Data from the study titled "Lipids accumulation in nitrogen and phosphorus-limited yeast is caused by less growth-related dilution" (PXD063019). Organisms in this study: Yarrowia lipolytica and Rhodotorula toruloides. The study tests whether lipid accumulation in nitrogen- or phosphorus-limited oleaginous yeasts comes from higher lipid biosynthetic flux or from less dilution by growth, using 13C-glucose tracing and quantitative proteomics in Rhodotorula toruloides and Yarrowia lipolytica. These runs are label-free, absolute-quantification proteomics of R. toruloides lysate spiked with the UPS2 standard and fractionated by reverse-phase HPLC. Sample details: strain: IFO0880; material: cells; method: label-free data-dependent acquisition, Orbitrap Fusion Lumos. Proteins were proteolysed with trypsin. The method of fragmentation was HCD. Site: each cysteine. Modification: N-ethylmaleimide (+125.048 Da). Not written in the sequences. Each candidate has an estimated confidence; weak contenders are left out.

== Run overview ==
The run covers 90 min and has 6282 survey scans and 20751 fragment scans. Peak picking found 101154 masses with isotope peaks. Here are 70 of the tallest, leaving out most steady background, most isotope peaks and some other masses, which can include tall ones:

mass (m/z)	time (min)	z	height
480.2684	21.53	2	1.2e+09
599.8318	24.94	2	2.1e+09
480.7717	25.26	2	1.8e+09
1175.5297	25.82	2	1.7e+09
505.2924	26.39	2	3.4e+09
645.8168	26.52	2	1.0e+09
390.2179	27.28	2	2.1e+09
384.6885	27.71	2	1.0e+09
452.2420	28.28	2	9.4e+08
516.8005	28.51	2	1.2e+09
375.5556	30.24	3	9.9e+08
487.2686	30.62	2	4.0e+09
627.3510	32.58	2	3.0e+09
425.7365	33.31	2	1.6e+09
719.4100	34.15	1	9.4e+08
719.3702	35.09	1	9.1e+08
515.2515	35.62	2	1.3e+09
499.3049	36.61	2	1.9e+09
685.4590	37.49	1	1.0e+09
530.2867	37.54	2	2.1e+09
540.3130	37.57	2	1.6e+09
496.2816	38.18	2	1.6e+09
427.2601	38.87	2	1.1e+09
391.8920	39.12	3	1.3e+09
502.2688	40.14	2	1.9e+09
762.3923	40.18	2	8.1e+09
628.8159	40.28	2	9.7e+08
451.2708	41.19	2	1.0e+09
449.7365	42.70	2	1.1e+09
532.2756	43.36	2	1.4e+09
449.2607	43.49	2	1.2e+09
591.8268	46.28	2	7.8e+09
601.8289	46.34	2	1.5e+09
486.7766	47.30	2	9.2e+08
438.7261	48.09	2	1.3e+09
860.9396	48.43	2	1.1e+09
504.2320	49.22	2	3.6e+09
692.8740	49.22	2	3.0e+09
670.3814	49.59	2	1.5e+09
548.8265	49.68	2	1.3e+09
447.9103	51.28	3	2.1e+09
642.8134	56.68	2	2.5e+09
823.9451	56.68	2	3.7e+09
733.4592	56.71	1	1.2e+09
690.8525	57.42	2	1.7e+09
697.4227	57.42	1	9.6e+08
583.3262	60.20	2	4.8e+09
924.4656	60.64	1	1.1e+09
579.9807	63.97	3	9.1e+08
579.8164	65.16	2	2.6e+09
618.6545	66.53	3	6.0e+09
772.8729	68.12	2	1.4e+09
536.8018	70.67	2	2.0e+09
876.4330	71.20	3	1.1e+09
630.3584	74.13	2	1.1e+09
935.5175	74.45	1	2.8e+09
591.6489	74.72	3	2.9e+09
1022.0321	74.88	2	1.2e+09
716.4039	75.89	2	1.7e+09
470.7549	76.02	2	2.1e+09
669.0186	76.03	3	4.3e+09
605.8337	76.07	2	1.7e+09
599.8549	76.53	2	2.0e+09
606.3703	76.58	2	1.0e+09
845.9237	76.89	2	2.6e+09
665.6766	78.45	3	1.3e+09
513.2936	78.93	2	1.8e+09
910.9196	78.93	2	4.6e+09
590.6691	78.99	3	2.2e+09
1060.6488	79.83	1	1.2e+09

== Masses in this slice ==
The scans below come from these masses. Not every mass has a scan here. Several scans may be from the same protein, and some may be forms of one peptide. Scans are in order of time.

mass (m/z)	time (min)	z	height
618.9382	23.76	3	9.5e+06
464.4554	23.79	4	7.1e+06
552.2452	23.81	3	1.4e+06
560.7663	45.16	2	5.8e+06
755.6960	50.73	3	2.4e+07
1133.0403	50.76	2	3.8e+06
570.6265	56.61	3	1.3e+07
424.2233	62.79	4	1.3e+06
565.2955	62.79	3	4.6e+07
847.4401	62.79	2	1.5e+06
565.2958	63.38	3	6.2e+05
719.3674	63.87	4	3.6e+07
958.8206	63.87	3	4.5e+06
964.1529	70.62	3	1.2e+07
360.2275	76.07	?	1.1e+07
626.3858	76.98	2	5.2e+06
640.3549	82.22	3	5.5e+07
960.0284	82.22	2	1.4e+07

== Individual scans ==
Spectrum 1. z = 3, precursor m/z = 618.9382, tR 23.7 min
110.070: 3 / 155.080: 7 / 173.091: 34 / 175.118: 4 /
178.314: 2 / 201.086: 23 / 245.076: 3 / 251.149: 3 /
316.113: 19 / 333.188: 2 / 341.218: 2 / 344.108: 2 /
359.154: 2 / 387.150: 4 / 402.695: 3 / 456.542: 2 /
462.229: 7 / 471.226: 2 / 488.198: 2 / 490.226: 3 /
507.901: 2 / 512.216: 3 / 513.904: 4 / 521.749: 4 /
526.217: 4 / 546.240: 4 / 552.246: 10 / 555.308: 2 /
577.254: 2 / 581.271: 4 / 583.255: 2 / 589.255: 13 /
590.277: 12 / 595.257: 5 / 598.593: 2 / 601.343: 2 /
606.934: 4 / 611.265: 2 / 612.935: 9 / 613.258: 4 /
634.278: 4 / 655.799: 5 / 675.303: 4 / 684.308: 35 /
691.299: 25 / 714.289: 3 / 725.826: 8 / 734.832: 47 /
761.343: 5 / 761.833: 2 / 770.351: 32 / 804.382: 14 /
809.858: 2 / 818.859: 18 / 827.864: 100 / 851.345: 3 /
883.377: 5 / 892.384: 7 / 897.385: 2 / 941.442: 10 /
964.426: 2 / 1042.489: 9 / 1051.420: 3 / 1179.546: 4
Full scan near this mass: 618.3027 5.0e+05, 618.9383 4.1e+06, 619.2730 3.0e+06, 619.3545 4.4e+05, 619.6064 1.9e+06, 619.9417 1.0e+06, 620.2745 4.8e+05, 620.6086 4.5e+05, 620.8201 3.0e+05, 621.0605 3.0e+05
Assigned peaks:
ion	m/z
y1	175.118
y3	333.188
y4	462.229
y5	577.254
y6	634.278
y7	691.299
y8	804.382
y8 2+	402.695
y9	941.442
y9 2+	471.226
y10	1042.489
y10 2+	521.749
y11	1179.546
y11 2+	590.277
y12 2+	655.799
y13 2+	684.308
y14 2+	734.832
y15 2+	770.351
y15 3+	513.904
y16 2+	827.864
y16 3+	552.246
y17 2+	892.384
y17 3+	595.257
b2	201.086
b3	316.113
b4	387.150
b5	488.198
b10	1051.420
b10 2+	526.217
b12 2+	611.265
y11-H2O 2+	581.271
y13-H2O 2+	675.303
y14-H2O 2+	725.826
y15-H2O 2+	761.343
y15-NH3 2+	761.833
y16-H2O 2+	818.859
y17-H2O 2+	883.377
a2	173.091
a4	359.154
prec-H2O 3+	612.935
prec-NH3 3+	613.258
internal-ED	245.076
internal-HL	251.149
Imm-H	110.070
Suggested sequence: AEDATGMHTHLGGDEASR (99%)

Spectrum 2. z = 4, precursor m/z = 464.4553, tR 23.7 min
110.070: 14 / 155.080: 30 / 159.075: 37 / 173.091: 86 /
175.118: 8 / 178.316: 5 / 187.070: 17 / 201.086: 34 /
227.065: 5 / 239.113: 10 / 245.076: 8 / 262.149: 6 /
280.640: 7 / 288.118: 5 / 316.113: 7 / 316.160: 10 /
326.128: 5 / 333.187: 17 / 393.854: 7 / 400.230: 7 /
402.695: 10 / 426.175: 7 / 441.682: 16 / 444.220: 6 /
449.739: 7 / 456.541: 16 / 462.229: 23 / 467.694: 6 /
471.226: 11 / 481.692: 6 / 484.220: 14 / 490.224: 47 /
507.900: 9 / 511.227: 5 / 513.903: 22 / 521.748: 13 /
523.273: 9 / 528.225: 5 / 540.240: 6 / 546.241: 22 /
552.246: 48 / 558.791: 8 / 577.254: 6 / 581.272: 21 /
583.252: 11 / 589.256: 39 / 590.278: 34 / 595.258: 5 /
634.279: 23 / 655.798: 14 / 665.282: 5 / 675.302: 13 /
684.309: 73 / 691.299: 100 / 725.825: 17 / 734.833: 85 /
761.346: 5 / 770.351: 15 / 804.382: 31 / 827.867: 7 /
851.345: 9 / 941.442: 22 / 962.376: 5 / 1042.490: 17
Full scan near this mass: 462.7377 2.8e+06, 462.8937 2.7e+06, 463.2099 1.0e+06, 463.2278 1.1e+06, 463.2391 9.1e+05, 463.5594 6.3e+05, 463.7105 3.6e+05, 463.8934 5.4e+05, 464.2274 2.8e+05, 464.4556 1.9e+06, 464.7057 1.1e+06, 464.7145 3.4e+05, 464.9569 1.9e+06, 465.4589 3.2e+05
The same neutral mass as scan 1, at another charge and at about the same time. Recurring here: that scan's y12 2+, y13 2+, y14 2+, y15 2+, y15 3+, y16 2+, y16 3+ and y17 3+.
Assigned peaks:
ion	m/z
y1	175.118
y2	262.149
y3	333.187
y4	462.229
y5	577.254
y6	634.279
y7	691.299
y8	804.382
y8 2+	402.695
y9	941.442
y9 2+	471.226
y10	1042.490
y10 2+	521.748
y11 2+	590.278
y11 3+	393.854
y12 2+	655.798
y13 2+	684.309
y13 3+	456.541
y14 2+	734.833
y14 3+	490.224
y15 2+	770.351
y15 3+	513.903
y16 2+	827.867
y16 3+	552.246
y17 3+	595.258
b2	201.086
b3	316.113
y3-NH3	316.160
y4-H2O	444.220
y11-H2O 2+	581.272
y13-H2O 2+	675.302
y14-H2O 2+	725.825
y15-H2O 2+	761.346
a2	173.091
a3	288.118
internal-TG	159.075
internal-DA	187.070
internal-ED-H2O	227.065
internal-HT	239.113
internal-ED	245.076
internal-GMH	326.128
Imm-H	110.070
Suggested sequence: AEDATGMHTHLGGDEASR (99%)

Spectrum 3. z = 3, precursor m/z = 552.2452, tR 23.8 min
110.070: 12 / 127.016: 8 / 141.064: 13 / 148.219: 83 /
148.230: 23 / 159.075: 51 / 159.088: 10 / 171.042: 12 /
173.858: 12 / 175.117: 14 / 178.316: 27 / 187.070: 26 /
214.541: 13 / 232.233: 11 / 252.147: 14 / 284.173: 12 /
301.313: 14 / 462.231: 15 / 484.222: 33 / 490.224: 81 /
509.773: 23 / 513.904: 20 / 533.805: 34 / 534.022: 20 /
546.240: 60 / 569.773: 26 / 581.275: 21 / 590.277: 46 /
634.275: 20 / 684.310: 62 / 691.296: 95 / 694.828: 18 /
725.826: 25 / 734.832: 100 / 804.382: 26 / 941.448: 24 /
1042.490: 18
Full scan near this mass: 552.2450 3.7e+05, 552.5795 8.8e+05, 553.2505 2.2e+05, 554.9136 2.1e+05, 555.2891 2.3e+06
Against scan 2, the neutral mass is about 200.08 Da lighter. The two peak together, so the shorter may have broken off the longer in the ion source. Recurring here: scan 2's y8, y9, y10, y11 2+, y13 2+, y14 2+, y14 3+ and y15 3+.
Assigned peaks:
ion	m/z
y1	175.117
y4	462.231
y6	634.275
y7	691.296
y8	804.382
y9	941.448
y10	1042.490
y11 2+	590.277
y13 2+	684.310
y14 2+	734.832
y14 3+	490.224
y15 3+	513.904
b2	187.070
y11-H2O 2+	581.275
y14-H2O 2+	725.826
a2	159.075
prec-H2O 3+	546.240
Imm-H	110.070
Suggested sequence: DATGMHTHLGGDEASR (99%)

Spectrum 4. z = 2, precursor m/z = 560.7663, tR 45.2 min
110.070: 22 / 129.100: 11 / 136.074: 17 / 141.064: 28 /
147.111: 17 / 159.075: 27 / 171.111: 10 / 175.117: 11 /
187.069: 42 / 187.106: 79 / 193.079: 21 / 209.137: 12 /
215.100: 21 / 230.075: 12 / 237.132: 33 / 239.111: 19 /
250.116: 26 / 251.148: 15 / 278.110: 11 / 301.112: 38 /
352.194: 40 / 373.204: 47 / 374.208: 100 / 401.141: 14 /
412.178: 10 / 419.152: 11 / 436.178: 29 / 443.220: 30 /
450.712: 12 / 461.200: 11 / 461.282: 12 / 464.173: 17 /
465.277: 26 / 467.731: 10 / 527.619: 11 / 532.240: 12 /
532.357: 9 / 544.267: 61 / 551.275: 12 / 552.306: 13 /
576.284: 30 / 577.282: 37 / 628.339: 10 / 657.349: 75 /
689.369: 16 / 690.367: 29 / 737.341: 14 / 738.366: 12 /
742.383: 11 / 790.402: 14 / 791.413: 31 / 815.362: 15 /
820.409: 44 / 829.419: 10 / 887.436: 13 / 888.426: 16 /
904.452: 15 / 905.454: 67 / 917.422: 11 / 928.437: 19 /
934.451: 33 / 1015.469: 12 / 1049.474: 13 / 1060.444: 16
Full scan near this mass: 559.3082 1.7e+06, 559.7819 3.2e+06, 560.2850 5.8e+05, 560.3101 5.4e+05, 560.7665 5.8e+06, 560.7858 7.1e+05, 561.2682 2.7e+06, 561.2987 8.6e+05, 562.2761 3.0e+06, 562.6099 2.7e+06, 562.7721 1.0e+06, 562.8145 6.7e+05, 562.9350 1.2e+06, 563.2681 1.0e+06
Assigned peaks:
ion	m/z
y2	193.079
y4	443.220
y5	544.267
y6	657.349
y7	820.409
y8	934.451
y8 2+	467.731
y9	1049.474
b2	187.069
b3	301.112
b4	464.173
b7	815.362
b8	928.437
b9	1015.469
y8-NH3	917.422
a2	159.075
a4	436.178
internal-LTH	352.194
internal-LTHL	465.277
Imm-H	110.070
Imm-Y	136.074
Suggested sequence: ADNYLTHLSS (99%)

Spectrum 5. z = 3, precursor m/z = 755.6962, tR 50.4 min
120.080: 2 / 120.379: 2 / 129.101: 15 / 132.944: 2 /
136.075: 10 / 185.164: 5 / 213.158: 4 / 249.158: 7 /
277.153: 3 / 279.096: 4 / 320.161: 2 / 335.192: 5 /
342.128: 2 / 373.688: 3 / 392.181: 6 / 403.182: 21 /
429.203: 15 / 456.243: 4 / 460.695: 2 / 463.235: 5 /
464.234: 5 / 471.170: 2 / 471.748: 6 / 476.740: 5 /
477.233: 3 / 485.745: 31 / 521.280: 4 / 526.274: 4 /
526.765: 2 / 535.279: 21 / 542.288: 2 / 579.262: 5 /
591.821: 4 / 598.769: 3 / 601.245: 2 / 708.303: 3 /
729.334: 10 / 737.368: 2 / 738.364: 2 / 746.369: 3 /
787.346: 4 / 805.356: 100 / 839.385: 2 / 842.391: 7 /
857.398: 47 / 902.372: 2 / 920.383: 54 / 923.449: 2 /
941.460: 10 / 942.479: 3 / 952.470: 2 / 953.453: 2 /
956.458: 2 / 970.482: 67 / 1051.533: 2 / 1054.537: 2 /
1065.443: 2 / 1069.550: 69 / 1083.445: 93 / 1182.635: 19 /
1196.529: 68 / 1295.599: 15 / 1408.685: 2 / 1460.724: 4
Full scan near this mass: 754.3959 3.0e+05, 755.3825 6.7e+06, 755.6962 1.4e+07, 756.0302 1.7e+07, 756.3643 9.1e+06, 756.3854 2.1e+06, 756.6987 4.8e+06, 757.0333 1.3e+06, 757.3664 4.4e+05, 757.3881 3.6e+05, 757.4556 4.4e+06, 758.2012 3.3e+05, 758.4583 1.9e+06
Assigned peaks:
ion	m/z
y3	335.192
y4	464.234
y5	579.262
y6	708.303
y7	805.356
y7 2+	403.182
y8	920.383
y8 2+	460.695
y9	1083.445
y10	1196.529
y10 2+	598.769
y11	1295.599
y12	1408.685
b4	456.243
b7	729.334
b8	857.398
b8 2+	429.203
b9	970.482
b9 2+	485.745
b10	1069.550
b10 2+	535.279
b11	1182.635
b11 2+	591.821
b13	1460.724
y1-H2O	129.101
y7-H2O	787.346
y8-H2O	902.372
y9-H2O	1065.443
b8-H2O	839.385
b9-H2O	952.470
b9-NH3	953.453
b9-H2O 2+	476.740
b9-NH3 2+	477.233
b10-H2O	1051.533
b10-H2O 2+	526.274
b10-NH3 2+	526.765
internal-LV-CO	185.164
internal-LV	213.158
internal-IY-CO	249.158
internal-IY	277.153
internal-YD	279.096
internal-DPE	342.128
internal-IYD	392.181
internal-PEDE	471.170
internal-PTESGE	601.245
Imm-Y	136.075
Suggested sequence: KPTESGEQLVIYDPEDESTK (99%)

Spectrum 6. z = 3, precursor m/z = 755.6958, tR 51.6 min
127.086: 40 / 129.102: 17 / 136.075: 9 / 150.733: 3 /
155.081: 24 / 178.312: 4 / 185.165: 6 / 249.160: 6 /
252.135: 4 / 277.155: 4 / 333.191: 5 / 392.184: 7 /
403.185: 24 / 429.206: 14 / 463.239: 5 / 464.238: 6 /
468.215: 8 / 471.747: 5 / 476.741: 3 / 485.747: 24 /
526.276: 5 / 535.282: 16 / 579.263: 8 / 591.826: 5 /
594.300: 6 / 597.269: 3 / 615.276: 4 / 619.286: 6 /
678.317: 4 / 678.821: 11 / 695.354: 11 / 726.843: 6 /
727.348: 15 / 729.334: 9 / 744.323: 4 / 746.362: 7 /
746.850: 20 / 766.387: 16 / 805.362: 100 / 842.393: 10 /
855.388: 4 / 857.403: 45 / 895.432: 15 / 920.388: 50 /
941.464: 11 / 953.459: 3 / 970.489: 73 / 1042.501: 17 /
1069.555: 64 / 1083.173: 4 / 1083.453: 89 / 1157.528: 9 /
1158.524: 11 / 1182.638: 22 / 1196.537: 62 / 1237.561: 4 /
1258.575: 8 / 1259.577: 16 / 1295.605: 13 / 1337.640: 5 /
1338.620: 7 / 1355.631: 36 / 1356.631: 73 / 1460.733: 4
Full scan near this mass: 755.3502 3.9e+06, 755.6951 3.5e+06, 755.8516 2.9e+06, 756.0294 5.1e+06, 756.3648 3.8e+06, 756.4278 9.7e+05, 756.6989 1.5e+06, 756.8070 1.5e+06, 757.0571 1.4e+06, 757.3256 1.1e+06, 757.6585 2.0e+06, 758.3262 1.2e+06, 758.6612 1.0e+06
Same precursor as scan 5. The peaks in common include scan 5's y4, y5, y7, y7 2+, y8, y9, y10 and y11.
Assigned peaks:
ion	m/z
y4	464.238
y5	579.263
y7	805.362
y7 2+	403.185
y8	920.388
y9	1083.453
y10	1196.537
y11	1295.605
b8	857.403
b8 2+	429.206
b9	970.489
b9 2+	485.747
b10	1069.555
b10 2+	535.282
b11	1182.638
b11 2+	591.826
b13	1460.733
y1-H2O	129.102
b9-NH3	953.459
b9-H2O 2+	476.741
b10-H2O 2+	526.276
internal-IY-CO	249.160
internal-IY	277.155
internal-IYD	392.184
Imm-Y	136.075
Suggested sequence: KPTESGEQLVIYDPEDESTK (90%)

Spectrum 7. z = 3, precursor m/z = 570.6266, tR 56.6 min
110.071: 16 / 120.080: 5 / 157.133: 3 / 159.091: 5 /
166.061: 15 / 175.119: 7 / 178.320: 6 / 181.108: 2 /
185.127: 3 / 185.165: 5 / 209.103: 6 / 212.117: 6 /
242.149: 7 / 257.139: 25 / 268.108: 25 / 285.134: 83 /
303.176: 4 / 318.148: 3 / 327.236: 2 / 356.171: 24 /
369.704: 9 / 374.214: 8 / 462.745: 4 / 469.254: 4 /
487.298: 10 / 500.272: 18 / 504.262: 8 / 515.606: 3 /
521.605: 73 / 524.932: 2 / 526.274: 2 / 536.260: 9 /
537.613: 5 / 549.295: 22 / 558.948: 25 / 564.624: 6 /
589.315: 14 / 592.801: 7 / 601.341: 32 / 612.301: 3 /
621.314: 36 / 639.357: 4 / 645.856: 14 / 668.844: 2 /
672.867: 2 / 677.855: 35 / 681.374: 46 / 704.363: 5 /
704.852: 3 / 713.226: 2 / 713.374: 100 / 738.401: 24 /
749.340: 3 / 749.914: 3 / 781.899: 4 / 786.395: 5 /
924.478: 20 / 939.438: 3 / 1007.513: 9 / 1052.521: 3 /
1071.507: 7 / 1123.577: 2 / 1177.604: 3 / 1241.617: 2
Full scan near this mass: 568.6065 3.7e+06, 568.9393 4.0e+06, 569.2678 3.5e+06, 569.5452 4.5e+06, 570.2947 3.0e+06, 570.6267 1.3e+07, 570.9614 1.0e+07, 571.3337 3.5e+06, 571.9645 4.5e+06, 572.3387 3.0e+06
Assigned peaks:
ion	m/z
y1	175.119
y2	303.176
y3	374.214
y4	487.298
y5	601.341
y6	738.401
y6 2+	369.704
y7	924.478
y7 2+	462.745
y8	1071.507
y8 2+	536.260
y9 2+	592.801
y10	1241.617
y10 2+	621.314
y11 2+	677.855
y12 2+	713.374
y13 2+	781.899
y13 3+	521.605
b2	285.134
b3	356.171
b4	469.254
b5	526.274
b6	639.357
b7	786.395
y8-CH4SO	1007.513
y8-CH4SO 2+	504.262
y10-CH4SO 2+	589.315
y11-CH4SO 2+	645.856
y12-CH4SO 2+	681.374
a2	257.139
prec-CH4SO 3+	549.295
prec-H2O 3+	564.624
internal-AL-CO	157.133
internal-HA-CO	181.108
internal-AL	185.127
internal-HA	209.103
internal-ALG	242.149
internal-GIM[Oxidation]	318.148
Imm-H	110.071
Imm-F	120.080
Imm-W	159.091
Suggested sequence: FHALGIM[Oxidation]WHNLAQR (99%)

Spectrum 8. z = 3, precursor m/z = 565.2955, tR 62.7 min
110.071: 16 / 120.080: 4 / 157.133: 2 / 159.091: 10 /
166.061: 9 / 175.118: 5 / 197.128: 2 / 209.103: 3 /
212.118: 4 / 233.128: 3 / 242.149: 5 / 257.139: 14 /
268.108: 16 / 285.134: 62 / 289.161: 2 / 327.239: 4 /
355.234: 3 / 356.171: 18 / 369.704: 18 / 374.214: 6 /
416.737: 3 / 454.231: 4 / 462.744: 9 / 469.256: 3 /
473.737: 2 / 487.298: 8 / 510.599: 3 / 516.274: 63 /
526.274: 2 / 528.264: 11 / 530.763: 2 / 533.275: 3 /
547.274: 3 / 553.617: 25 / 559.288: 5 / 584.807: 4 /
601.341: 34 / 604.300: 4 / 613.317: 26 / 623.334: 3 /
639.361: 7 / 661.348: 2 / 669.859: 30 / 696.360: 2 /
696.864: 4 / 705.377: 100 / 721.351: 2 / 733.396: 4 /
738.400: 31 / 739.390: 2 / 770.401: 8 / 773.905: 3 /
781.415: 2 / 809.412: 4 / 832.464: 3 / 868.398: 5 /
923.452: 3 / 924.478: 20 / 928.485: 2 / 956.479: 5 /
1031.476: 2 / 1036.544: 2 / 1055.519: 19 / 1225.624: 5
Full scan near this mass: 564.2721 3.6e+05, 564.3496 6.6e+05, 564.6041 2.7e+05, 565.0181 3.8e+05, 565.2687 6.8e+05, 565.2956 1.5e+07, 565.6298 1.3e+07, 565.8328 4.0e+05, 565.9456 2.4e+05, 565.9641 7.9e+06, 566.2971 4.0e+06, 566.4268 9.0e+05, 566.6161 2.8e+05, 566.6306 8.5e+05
Relative to scan 7, the neutral mass is about 15.99 Da lighter. Shared peaks include scan 7's y1, y3, y4, y5, y6, y6 2+, y7 and y7 2+. Shifted by that mass, divided by the ion's charge: scan 7's b7 to 770.401, y8 to 1055.519, y8 2+ to 528.264, y9 2+ to 584.807, y10 to 1225.624.
Assigned peaks:
ion	m/z
y1	175.118
y3	374.214
y4	487.298
y5	601.341
y6	738.400
y6 2+	369.704
y7	924.478
y7 2+	462.744
y8	1055.519
y8 2+	528.264
y9 2+	584.807
y10	1225.624
y10 2+	613.317
y11 2+	669.859
y12 2+	705.377
y13 2+	773.905
y13 3+	516.274
b2	285.134
b3	356.171
b4	469.256
b5	526.274
b6	639.361
b7	770.401
b8	956.479
b9 2+	547.274
b10 2+	604.300
b12 2+	696.360
y7-NH3 2+	454.231
y11-NH3 2+	661.348
y12-NH3 2+	696.864
a2	257.139
a8	928.485
prec-H2O 3+	559.288
internal-HA	209.103
internal-ALG	242.149
internal-ALGI	355.234
Imm-H	110.071
Imm-F	120.080
Imm-W	159.091
Suggested sequence: FHALGIMWHNLAQR (99%)

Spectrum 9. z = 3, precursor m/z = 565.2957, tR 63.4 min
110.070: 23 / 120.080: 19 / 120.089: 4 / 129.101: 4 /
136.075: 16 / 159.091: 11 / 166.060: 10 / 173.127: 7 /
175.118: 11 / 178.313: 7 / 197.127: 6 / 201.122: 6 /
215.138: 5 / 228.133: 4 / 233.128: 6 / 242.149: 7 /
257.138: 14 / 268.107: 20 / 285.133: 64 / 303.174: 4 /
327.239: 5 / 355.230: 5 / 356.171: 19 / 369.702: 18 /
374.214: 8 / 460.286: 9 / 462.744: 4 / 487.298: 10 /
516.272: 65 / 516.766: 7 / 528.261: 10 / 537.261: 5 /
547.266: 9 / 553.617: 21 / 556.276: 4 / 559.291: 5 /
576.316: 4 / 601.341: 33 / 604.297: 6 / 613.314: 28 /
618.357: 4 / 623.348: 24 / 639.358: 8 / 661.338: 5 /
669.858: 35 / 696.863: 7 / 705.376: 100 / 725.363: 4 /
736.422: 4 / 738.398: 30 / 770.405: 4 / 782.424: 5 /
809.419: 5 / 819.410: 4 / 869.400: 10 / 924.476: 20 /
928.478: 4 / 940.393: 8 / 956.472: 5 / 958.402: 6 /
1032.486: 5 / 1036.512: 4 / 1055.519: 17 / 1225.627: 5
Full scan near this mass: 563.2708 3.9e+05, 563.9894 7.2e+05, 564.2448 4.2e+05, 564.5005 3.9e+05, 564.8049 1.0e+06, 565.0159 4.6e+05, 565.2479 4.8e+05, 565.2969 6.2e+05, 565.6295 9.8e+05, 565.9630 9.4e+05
The same precursor as scan 8. Shared peaks include that scan's y7 2+, y8, y8 2+, y10, y10 2+, y11 2+, y12 2+ and y13 3+.
Assigned peaks:
ion	m/z
y1	175.118
y2	303.174
y3	374.214
y4	487.298
y5	601.341
y6	738.398
y6 2+	369.702
y7	924.476
y7 2+	462.744
y8	1055.519
y8 2+	528.261
y10	1225.627
y10 2+	613.314
y11 2+	669.858
y12 2+	705.376
y13 3+	516.272
b2	285.133
b3	356.171
b6	639.358
b7	770.405
b8	956.472
b9 2+	547.266
b10 2+	604.297
y11-NH3 2+	661.338
y12-NH3 2+	696.863
a2	257.138
a8	928.478
prec-H2O 3+	559.291
internal-NL	228.133
internal-ALG	242.149
internal-ALGI	355.230
Imm-H	110.070
Imm-F	120.080
Imm-W	159.091
Suggested sequence: FHALGIMWHNLAQR (99%)

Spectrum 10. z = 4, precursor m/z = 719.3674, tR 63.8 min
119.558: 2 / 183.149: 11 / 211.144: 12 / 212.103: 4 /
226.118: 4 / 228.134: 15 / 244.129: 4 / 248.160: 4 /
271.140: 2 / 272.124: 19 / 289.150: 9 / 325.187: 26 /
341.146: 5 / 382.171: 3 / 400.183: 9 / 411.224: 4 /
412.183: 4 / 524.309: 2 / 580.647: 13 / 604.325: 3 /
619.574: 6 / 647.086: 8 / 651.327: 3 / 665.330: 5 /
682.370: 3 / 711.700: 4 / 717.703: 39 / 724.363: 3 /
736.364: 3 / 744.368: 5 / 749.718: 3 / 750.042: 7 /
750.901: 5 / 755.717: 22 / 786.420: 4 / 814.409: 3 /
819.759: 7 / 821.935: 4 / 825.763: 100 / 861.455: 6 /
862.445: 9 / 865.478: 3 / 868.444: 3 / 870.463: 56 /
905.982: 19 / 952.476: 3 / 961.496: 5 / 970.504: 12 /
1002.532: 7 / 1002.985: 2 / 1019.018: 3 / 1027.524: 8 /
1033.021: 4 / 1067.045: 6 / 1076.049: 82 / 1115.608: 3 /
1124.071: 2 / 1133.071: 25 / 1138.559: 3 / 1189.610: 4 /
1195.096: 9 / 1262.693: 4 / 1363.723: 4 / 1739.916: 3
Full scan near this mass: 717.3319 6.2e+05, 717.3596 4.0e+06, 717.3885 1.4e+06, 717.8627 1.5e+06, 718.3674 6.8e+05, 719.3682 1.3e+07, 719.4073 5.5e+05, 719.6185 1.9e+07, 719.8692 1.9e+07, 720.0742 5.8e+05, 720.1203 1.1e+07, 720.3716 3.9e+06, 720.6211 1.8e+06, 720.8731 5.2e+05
Assigned peaks:
ion	m/z
y2	248.160
y3	411.224
y4	524.309
y7	865.478
y8	1002.532
y9	1115.608
y10	1262.693
y11	1363.723
y11 2+	682.370
y12 2+	750.901
y13 2+	786.420
y14 2+	821.935
y15	1739.916
y15 2+	870.463
y15 3+	580.647
y16 2+	905.982
y16 3+	604.325
y17 2+	970.504
y18 2+	1027.524
y19 2+	1076.049
y19 3+	717.703
y20 2+	1133.071
y20 3+	755.717
y21 2+	1189.610
y22 3+	825.763
y23 3+	868.444
b3	272.124
b4	400.183
b7	724.363
y15-H2O 2+	861.455
y17-H2O 2+	961.496
y18-NH3 2+	1019.018
y19-H2O 2+	1067.045
y20-H2O 2+	1124.071
b4-H2O	382.171
a3	244.129
internal-PL-CO	183.149
internal-PL	211.144
internal-NP	212.103
internal-QP	226.118
internal-VQ	228.134
internal-VQP	325.187
internal-PNE	341.146
internal-PNEA	412.183
Suggested sequence: GDVQPLNPNEAPAAHTFIHNNLLYTK (99%)

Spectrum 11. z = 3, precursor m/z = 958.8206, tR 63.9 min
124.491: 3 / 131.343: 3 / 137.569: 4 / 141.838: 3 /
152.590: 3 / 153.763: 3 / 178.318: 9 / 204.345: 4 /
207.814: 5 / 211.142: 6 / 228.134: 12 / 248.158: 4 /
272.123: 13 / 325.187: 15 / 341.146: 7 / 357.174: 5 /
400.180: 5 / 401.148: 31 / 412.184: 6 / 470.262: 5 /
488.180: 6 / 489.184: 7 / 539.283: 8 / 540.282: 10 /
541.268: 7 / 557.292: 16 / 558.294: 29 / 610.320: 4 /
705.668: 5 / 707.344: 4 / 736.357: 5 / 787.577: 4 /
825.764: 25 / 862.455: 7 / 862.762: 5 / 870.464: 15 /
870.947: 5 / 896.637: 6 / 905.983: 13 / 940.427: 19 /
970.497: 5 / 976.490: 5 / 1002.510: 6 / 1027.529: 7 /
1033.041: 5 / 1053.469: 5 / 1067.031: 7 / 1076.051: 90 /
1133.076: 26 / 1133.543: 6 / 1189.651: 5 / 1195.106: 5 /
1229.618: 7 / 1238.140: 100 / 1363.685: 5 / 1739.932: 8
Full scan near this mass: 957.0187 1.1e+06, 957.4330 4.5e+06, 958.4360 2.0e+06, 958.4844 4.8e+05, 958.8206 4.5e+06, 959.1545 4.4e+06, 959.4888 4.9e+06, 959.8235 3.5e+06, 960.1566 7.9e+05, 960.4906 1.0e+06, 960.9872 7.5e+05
Same neutral mass as scan 10, in a different charge state and at about the same time. Recurring here: that scan's y2, y15, y15 2+, y16 2+, y17 2+, y18 2+, y19 2+ and y20 2+.
Assigned peaks:
ion	m/z
y2	248.158
y15	1739.932
y15 2+	870.464
y16 2+	905.983
y17 2+	970.497
y18 2+	1027.529
y19 2+	1076.051
y20 2+	1133.076
y22 2+	1238.140
b3	272.123
b4	400.180
b6	610.320
y19-H2O 2+	1067.031
y22-NH3 2+	1229.618
b7-NH3	707.344
internal-PL	211.142
internal-VQ	228.134
internal-VQP	325.187
internal-PNE	341.146
internal-PNEA	412.184
Suggested sequence: GDVQPLNPNEAPAAHTFIHNNLLYTK (90%)

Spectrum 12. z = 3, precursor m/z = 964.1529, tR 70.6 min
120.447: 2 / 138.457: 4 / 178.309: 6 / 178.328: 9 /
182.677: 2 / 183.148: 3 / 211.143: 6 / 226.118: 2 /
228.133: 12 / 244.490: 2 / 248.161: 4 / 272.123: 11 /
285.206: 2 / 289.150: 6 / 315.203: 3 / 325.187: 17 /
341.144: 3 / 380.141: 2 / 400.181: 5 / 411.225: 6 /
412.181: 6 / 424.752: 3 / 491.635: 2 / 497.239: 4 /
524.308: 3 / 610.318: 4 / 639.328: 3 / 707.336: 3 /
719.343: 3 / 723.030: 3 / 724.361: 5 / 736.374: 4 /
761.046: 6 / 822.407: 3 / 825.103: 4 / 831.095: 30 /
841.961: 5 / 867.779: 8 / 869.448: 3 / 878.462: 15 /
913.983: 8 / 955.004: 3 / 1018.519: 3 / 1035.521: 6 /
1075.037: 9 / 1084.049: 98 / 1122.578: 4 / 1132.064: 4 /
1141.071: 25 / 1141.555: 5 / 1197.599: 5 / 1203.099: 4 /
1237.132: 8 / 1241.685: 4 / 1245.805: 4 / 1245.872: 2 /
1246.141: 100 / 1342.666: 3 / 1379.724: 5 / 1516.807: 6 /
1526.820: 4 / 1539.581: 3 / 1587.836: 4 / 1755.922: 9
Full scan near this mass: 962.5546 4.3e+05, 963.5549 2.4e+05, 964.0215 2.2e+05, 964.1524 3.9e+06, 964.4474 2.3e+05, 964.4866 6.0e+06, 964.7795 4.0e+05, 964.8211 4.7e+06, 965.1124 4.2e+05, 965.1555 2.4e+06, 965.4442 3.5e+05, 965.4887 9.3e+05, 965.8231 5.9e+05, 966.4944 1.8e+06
Relative to scan 10, the neutral mass is about 16.00 Da heavier. The peaks in common include scan 10's b3, b4, b7, y2, y3 and y4. Moved by the same mass, divided by the ion's charge: scan 10's y8 to 1018.519, y11 to 1379.724, y15 to 1755.922, y15 2+ to 878.462, y16 2+ to 913.983.
Assigned peaks:
ion	m/z
y2	248.161
y3	411.225
y4	524.308
y8	1018.519
y11	1379.724
y12	1516.807
y13	1587.836
y15	1755.922
y15 2+	878.462
y16 2+	913.983
y18 2+	1035.521
y19 2+	1084.049
y20 2+	1141.071
y21 2+	1197.599
y22 2+	1246.141
b3	272.123
b4	400.181
b5	497.239
b6	610.318
b7	724.361
y15-H2O 2+	869.448
y19-H2O 2+	1075.037
y20-H2O 2+	1132.064
y22-H2O 2+	1237.132
b7-NH3	707.336
internal-PL-CO	183.148
internal-PL	211.143
internal-QP	226.118
internal-VQ	228.133
internal-VQP	325.187
internal-PNE	341.144
internal-PNEA	412.181
Suggested sequence: GDVQPLNPNEAPAAHTFIH[Oxidation]NNLLYTK (70%)

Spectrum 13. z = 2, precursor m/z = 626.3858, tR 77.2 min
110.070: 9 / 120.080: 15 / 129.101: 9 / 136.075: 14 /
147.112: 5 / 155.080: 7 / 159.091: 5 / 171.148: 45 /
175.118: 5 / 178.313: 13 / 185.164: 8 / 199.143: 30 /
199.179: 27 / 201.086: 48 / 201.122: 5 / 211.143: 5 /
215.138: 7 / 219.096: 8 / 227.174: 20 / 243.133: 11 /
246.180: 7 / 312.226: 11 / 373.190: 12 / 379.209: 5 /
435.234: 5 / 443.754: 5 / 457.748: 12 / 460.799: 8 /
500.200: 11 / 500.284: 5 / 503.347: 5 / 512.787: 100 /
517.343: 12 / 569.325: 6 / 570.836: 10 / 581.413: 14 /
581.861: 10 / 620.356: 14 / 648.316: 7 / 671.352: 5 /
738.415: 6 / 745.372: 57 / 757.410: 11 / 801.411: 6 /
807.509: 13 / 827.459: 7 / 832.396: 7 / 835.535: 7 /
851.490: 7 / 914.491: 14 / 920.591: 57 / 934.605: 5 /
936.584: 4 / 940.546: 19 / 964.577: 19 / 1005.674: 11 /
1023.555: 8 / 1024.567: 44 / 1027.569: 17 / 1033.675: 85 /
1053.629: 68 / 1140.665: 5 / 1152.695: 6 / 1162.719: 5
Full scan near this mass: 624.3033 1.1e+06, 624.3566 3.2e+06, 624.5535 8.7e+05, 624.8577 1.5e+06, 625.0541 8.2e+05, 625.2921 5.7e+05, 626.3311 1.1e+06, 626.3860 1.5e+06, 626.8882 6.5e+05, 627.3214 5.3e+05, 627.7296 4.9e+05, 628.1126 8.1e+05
Assigned peaks:
ion	m/z
y2	219.096
y6	671.352
y7	827.459
y8	940.546
y9	1053.629
y10	1152.695
b2	199.143
b3	312.226
b5	581.413
b7	807.509
b8	920.591
b8 2+	460.799
b9	1033.675
b9 2+	517.343
b10	1162.719
b10 2+	581.861
y2-H2O	201.086
a2	171.148
a9	1005.674
internal-LL-CO	199.179
internal-EL-CO	215.138
internal-LL	227.174
internal-EL	243.133
Suggested sequence: VVLLRPELLEA (99%)

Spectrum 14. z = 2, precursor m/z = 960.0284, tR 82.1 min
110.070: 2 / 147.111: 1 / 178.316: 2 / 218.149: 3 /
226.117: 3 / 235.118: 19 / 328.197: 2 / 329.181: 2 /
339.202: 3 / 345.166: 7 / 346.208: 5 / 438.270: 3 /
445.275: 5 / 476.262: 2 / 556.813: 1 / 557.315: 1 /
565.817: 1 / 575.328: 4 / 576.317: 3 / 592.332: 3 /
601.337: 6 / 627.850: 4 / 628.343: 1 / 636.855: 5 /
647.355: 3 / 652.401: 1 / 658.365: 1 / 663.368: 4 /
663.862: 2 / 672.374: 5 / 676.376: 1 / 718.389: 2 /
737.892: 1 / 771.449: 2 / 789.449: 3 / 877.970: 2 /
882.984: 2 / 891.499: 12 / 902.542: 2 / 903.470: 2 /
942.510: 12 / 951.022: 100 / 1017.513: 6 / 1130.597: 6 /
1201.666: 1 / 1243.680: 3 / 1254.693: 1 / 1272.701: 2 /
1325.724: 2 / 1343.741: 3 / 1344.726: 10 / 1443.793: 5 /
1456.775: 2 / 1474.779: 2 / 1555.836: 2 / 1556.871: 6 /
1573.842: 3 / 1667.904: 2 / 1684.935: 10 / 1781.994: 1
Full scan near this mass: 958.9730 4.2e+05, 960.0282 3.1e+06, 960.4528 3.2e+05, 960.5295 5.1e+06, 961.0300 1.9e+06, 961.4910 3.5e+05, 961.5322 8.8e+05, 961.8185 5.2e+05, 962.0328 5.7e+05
Assigned peaks:
ion	m/z
y1	147.111
y2	218.149
y3	346.208
y4	445.275
y5	576.317
y6	647.355
y7	718.389
y9	903.470
y10	1017.513
y11	1130.597
y12	1243.680
y13	1344.726
y14	1443.793
y15	1556.871
y16	1684.935
y17	1781.994
y17 2+	891.499
b2	235.118
b4	476.262
b5	575.328
b6	676.376
b8	902.542
b10 2+	565.817
b11	1201.666
b11 2+	601.337
b12	1272.701
b12 2+	636.855
b13	1343.741
b13 2+	672.374
b14	1474.779
b14 2+	737.892
b15	1573.842
y3-H2O	328.197
y3-NH3	329.181
y16-NH3	1667.904
y17-NH3 2+	882.984
b3-H2O	345.166
b5-H2O	557.315
b6-H2O	658.365
b7-H2O	771.449
b10-H2O 2+	556.813
b11-H2O 2+	592.332
b12-H2O	1254.693
b12-H2O 2+	627.850
b12-NH3 2+	628.343
b13-H2O	1325.724
b13-H2O 2+	663.368
b13-NH3 2+	663.862
b14-H2O	1456.775
b15-H2O	1555.836
b17-H2O 2+	877.970
prec-H2O 2+	951.022
internal-PQ	226.117
internal-PQL	339.202
internal-PQLV	438.270
internal-PQLVTL	652.401
Imm-H	110.070
Suggested sequence: HPQLVTLLNNAAAMVQAK (99%)

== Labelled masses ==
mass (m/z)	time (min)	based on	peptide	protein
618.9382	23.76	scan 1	AEDATGMHTHLGGDEASR	Clu domain-containing protein (A0A0K3C7H3)
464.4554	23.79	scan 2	AEDATGMHTHLGGDEASR	Clu domain-containing protein (A0A0K3C7H3)
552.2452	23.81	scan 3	DATGMHTHLGGDEASR	Clu domain-containing protein (A0A0K3C7H3)
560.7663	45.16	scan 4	ADNYLTHLSS	Clu domain-containing protein (A0A0K3C7H3)
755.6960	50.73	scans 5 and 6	KPTESGEQLVIYDPEDESTK	Clu domain-containing protein (A0A0K3C7H3)
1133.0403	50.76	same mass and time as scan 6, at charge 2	KPTESGEQLVIYDPEDESTK	Clu domain-containing protein (A0A0K3C7H3)
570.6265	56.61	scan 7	FHALGIM[Oxidation]WHNLAQR	Clu domain-containing protein (A0A0K3C7H3)
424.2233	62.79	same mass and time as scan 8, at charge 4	FHALGIMWHNLAQR	Clu domain-containing protein (A0A0K3C7H3)
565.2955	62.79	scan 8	FHALGIMWHNLAQR	Clu domain-containing protein (A0A0K3C7H3)
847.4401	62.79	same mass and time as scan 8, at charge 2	FHALGIMWHNLAQR	Clu domain-containing protein (A0A0K3C7H3)
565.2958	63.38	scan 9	FHALGIMWHNLAQR	Clu domain-containing protein (A0A0K3C7H3)
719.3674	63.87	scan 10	GDVQPLNPNEAPAAHTFIHNNLLYTK	Clu domain-containing protein (A0A0K3C7H3)
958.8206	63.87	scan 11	GDVQPLNPNEAPAAHTFIHNNLLYTK	Clu domain-containing protein (A0A0K3C7H3)
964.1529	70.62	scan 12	GDVQPLNPNEAPAAHTFIH[Oxidation]NNLLYTK (uncertain)	Clu domain-containing protein (A0A0K3C7H3), if the peptide is right
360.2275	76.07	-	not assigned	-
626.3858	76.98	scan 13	VVLLRPELLEA	Clu domain-containing protein (A0A0K3C7H3)
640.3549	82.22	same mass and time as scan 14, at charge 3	HPQLVTLLNNAAAMVQAK	Clu domain-containing protein (A0A0K3C7H3)
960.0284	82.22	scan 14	HPQLVTLLNNAAAMVQAK	Clu domain-containing protein (A0A0K3C7H3)

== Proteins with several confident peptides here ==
- Scans 1, 2, 3, 4, 5, 6, 7, 8, 9, 10, 11, 13 and 14: 8 peptides of Clu domain-containing protein (FGENESH: predicted gene_2.689, A0A0K3C7H3). These scans cover residues 301-310, 522-565, 775-785, 867-886, 1210-1223 and 1336-1353 of its 1531 residues. Scan 12 may belong here too.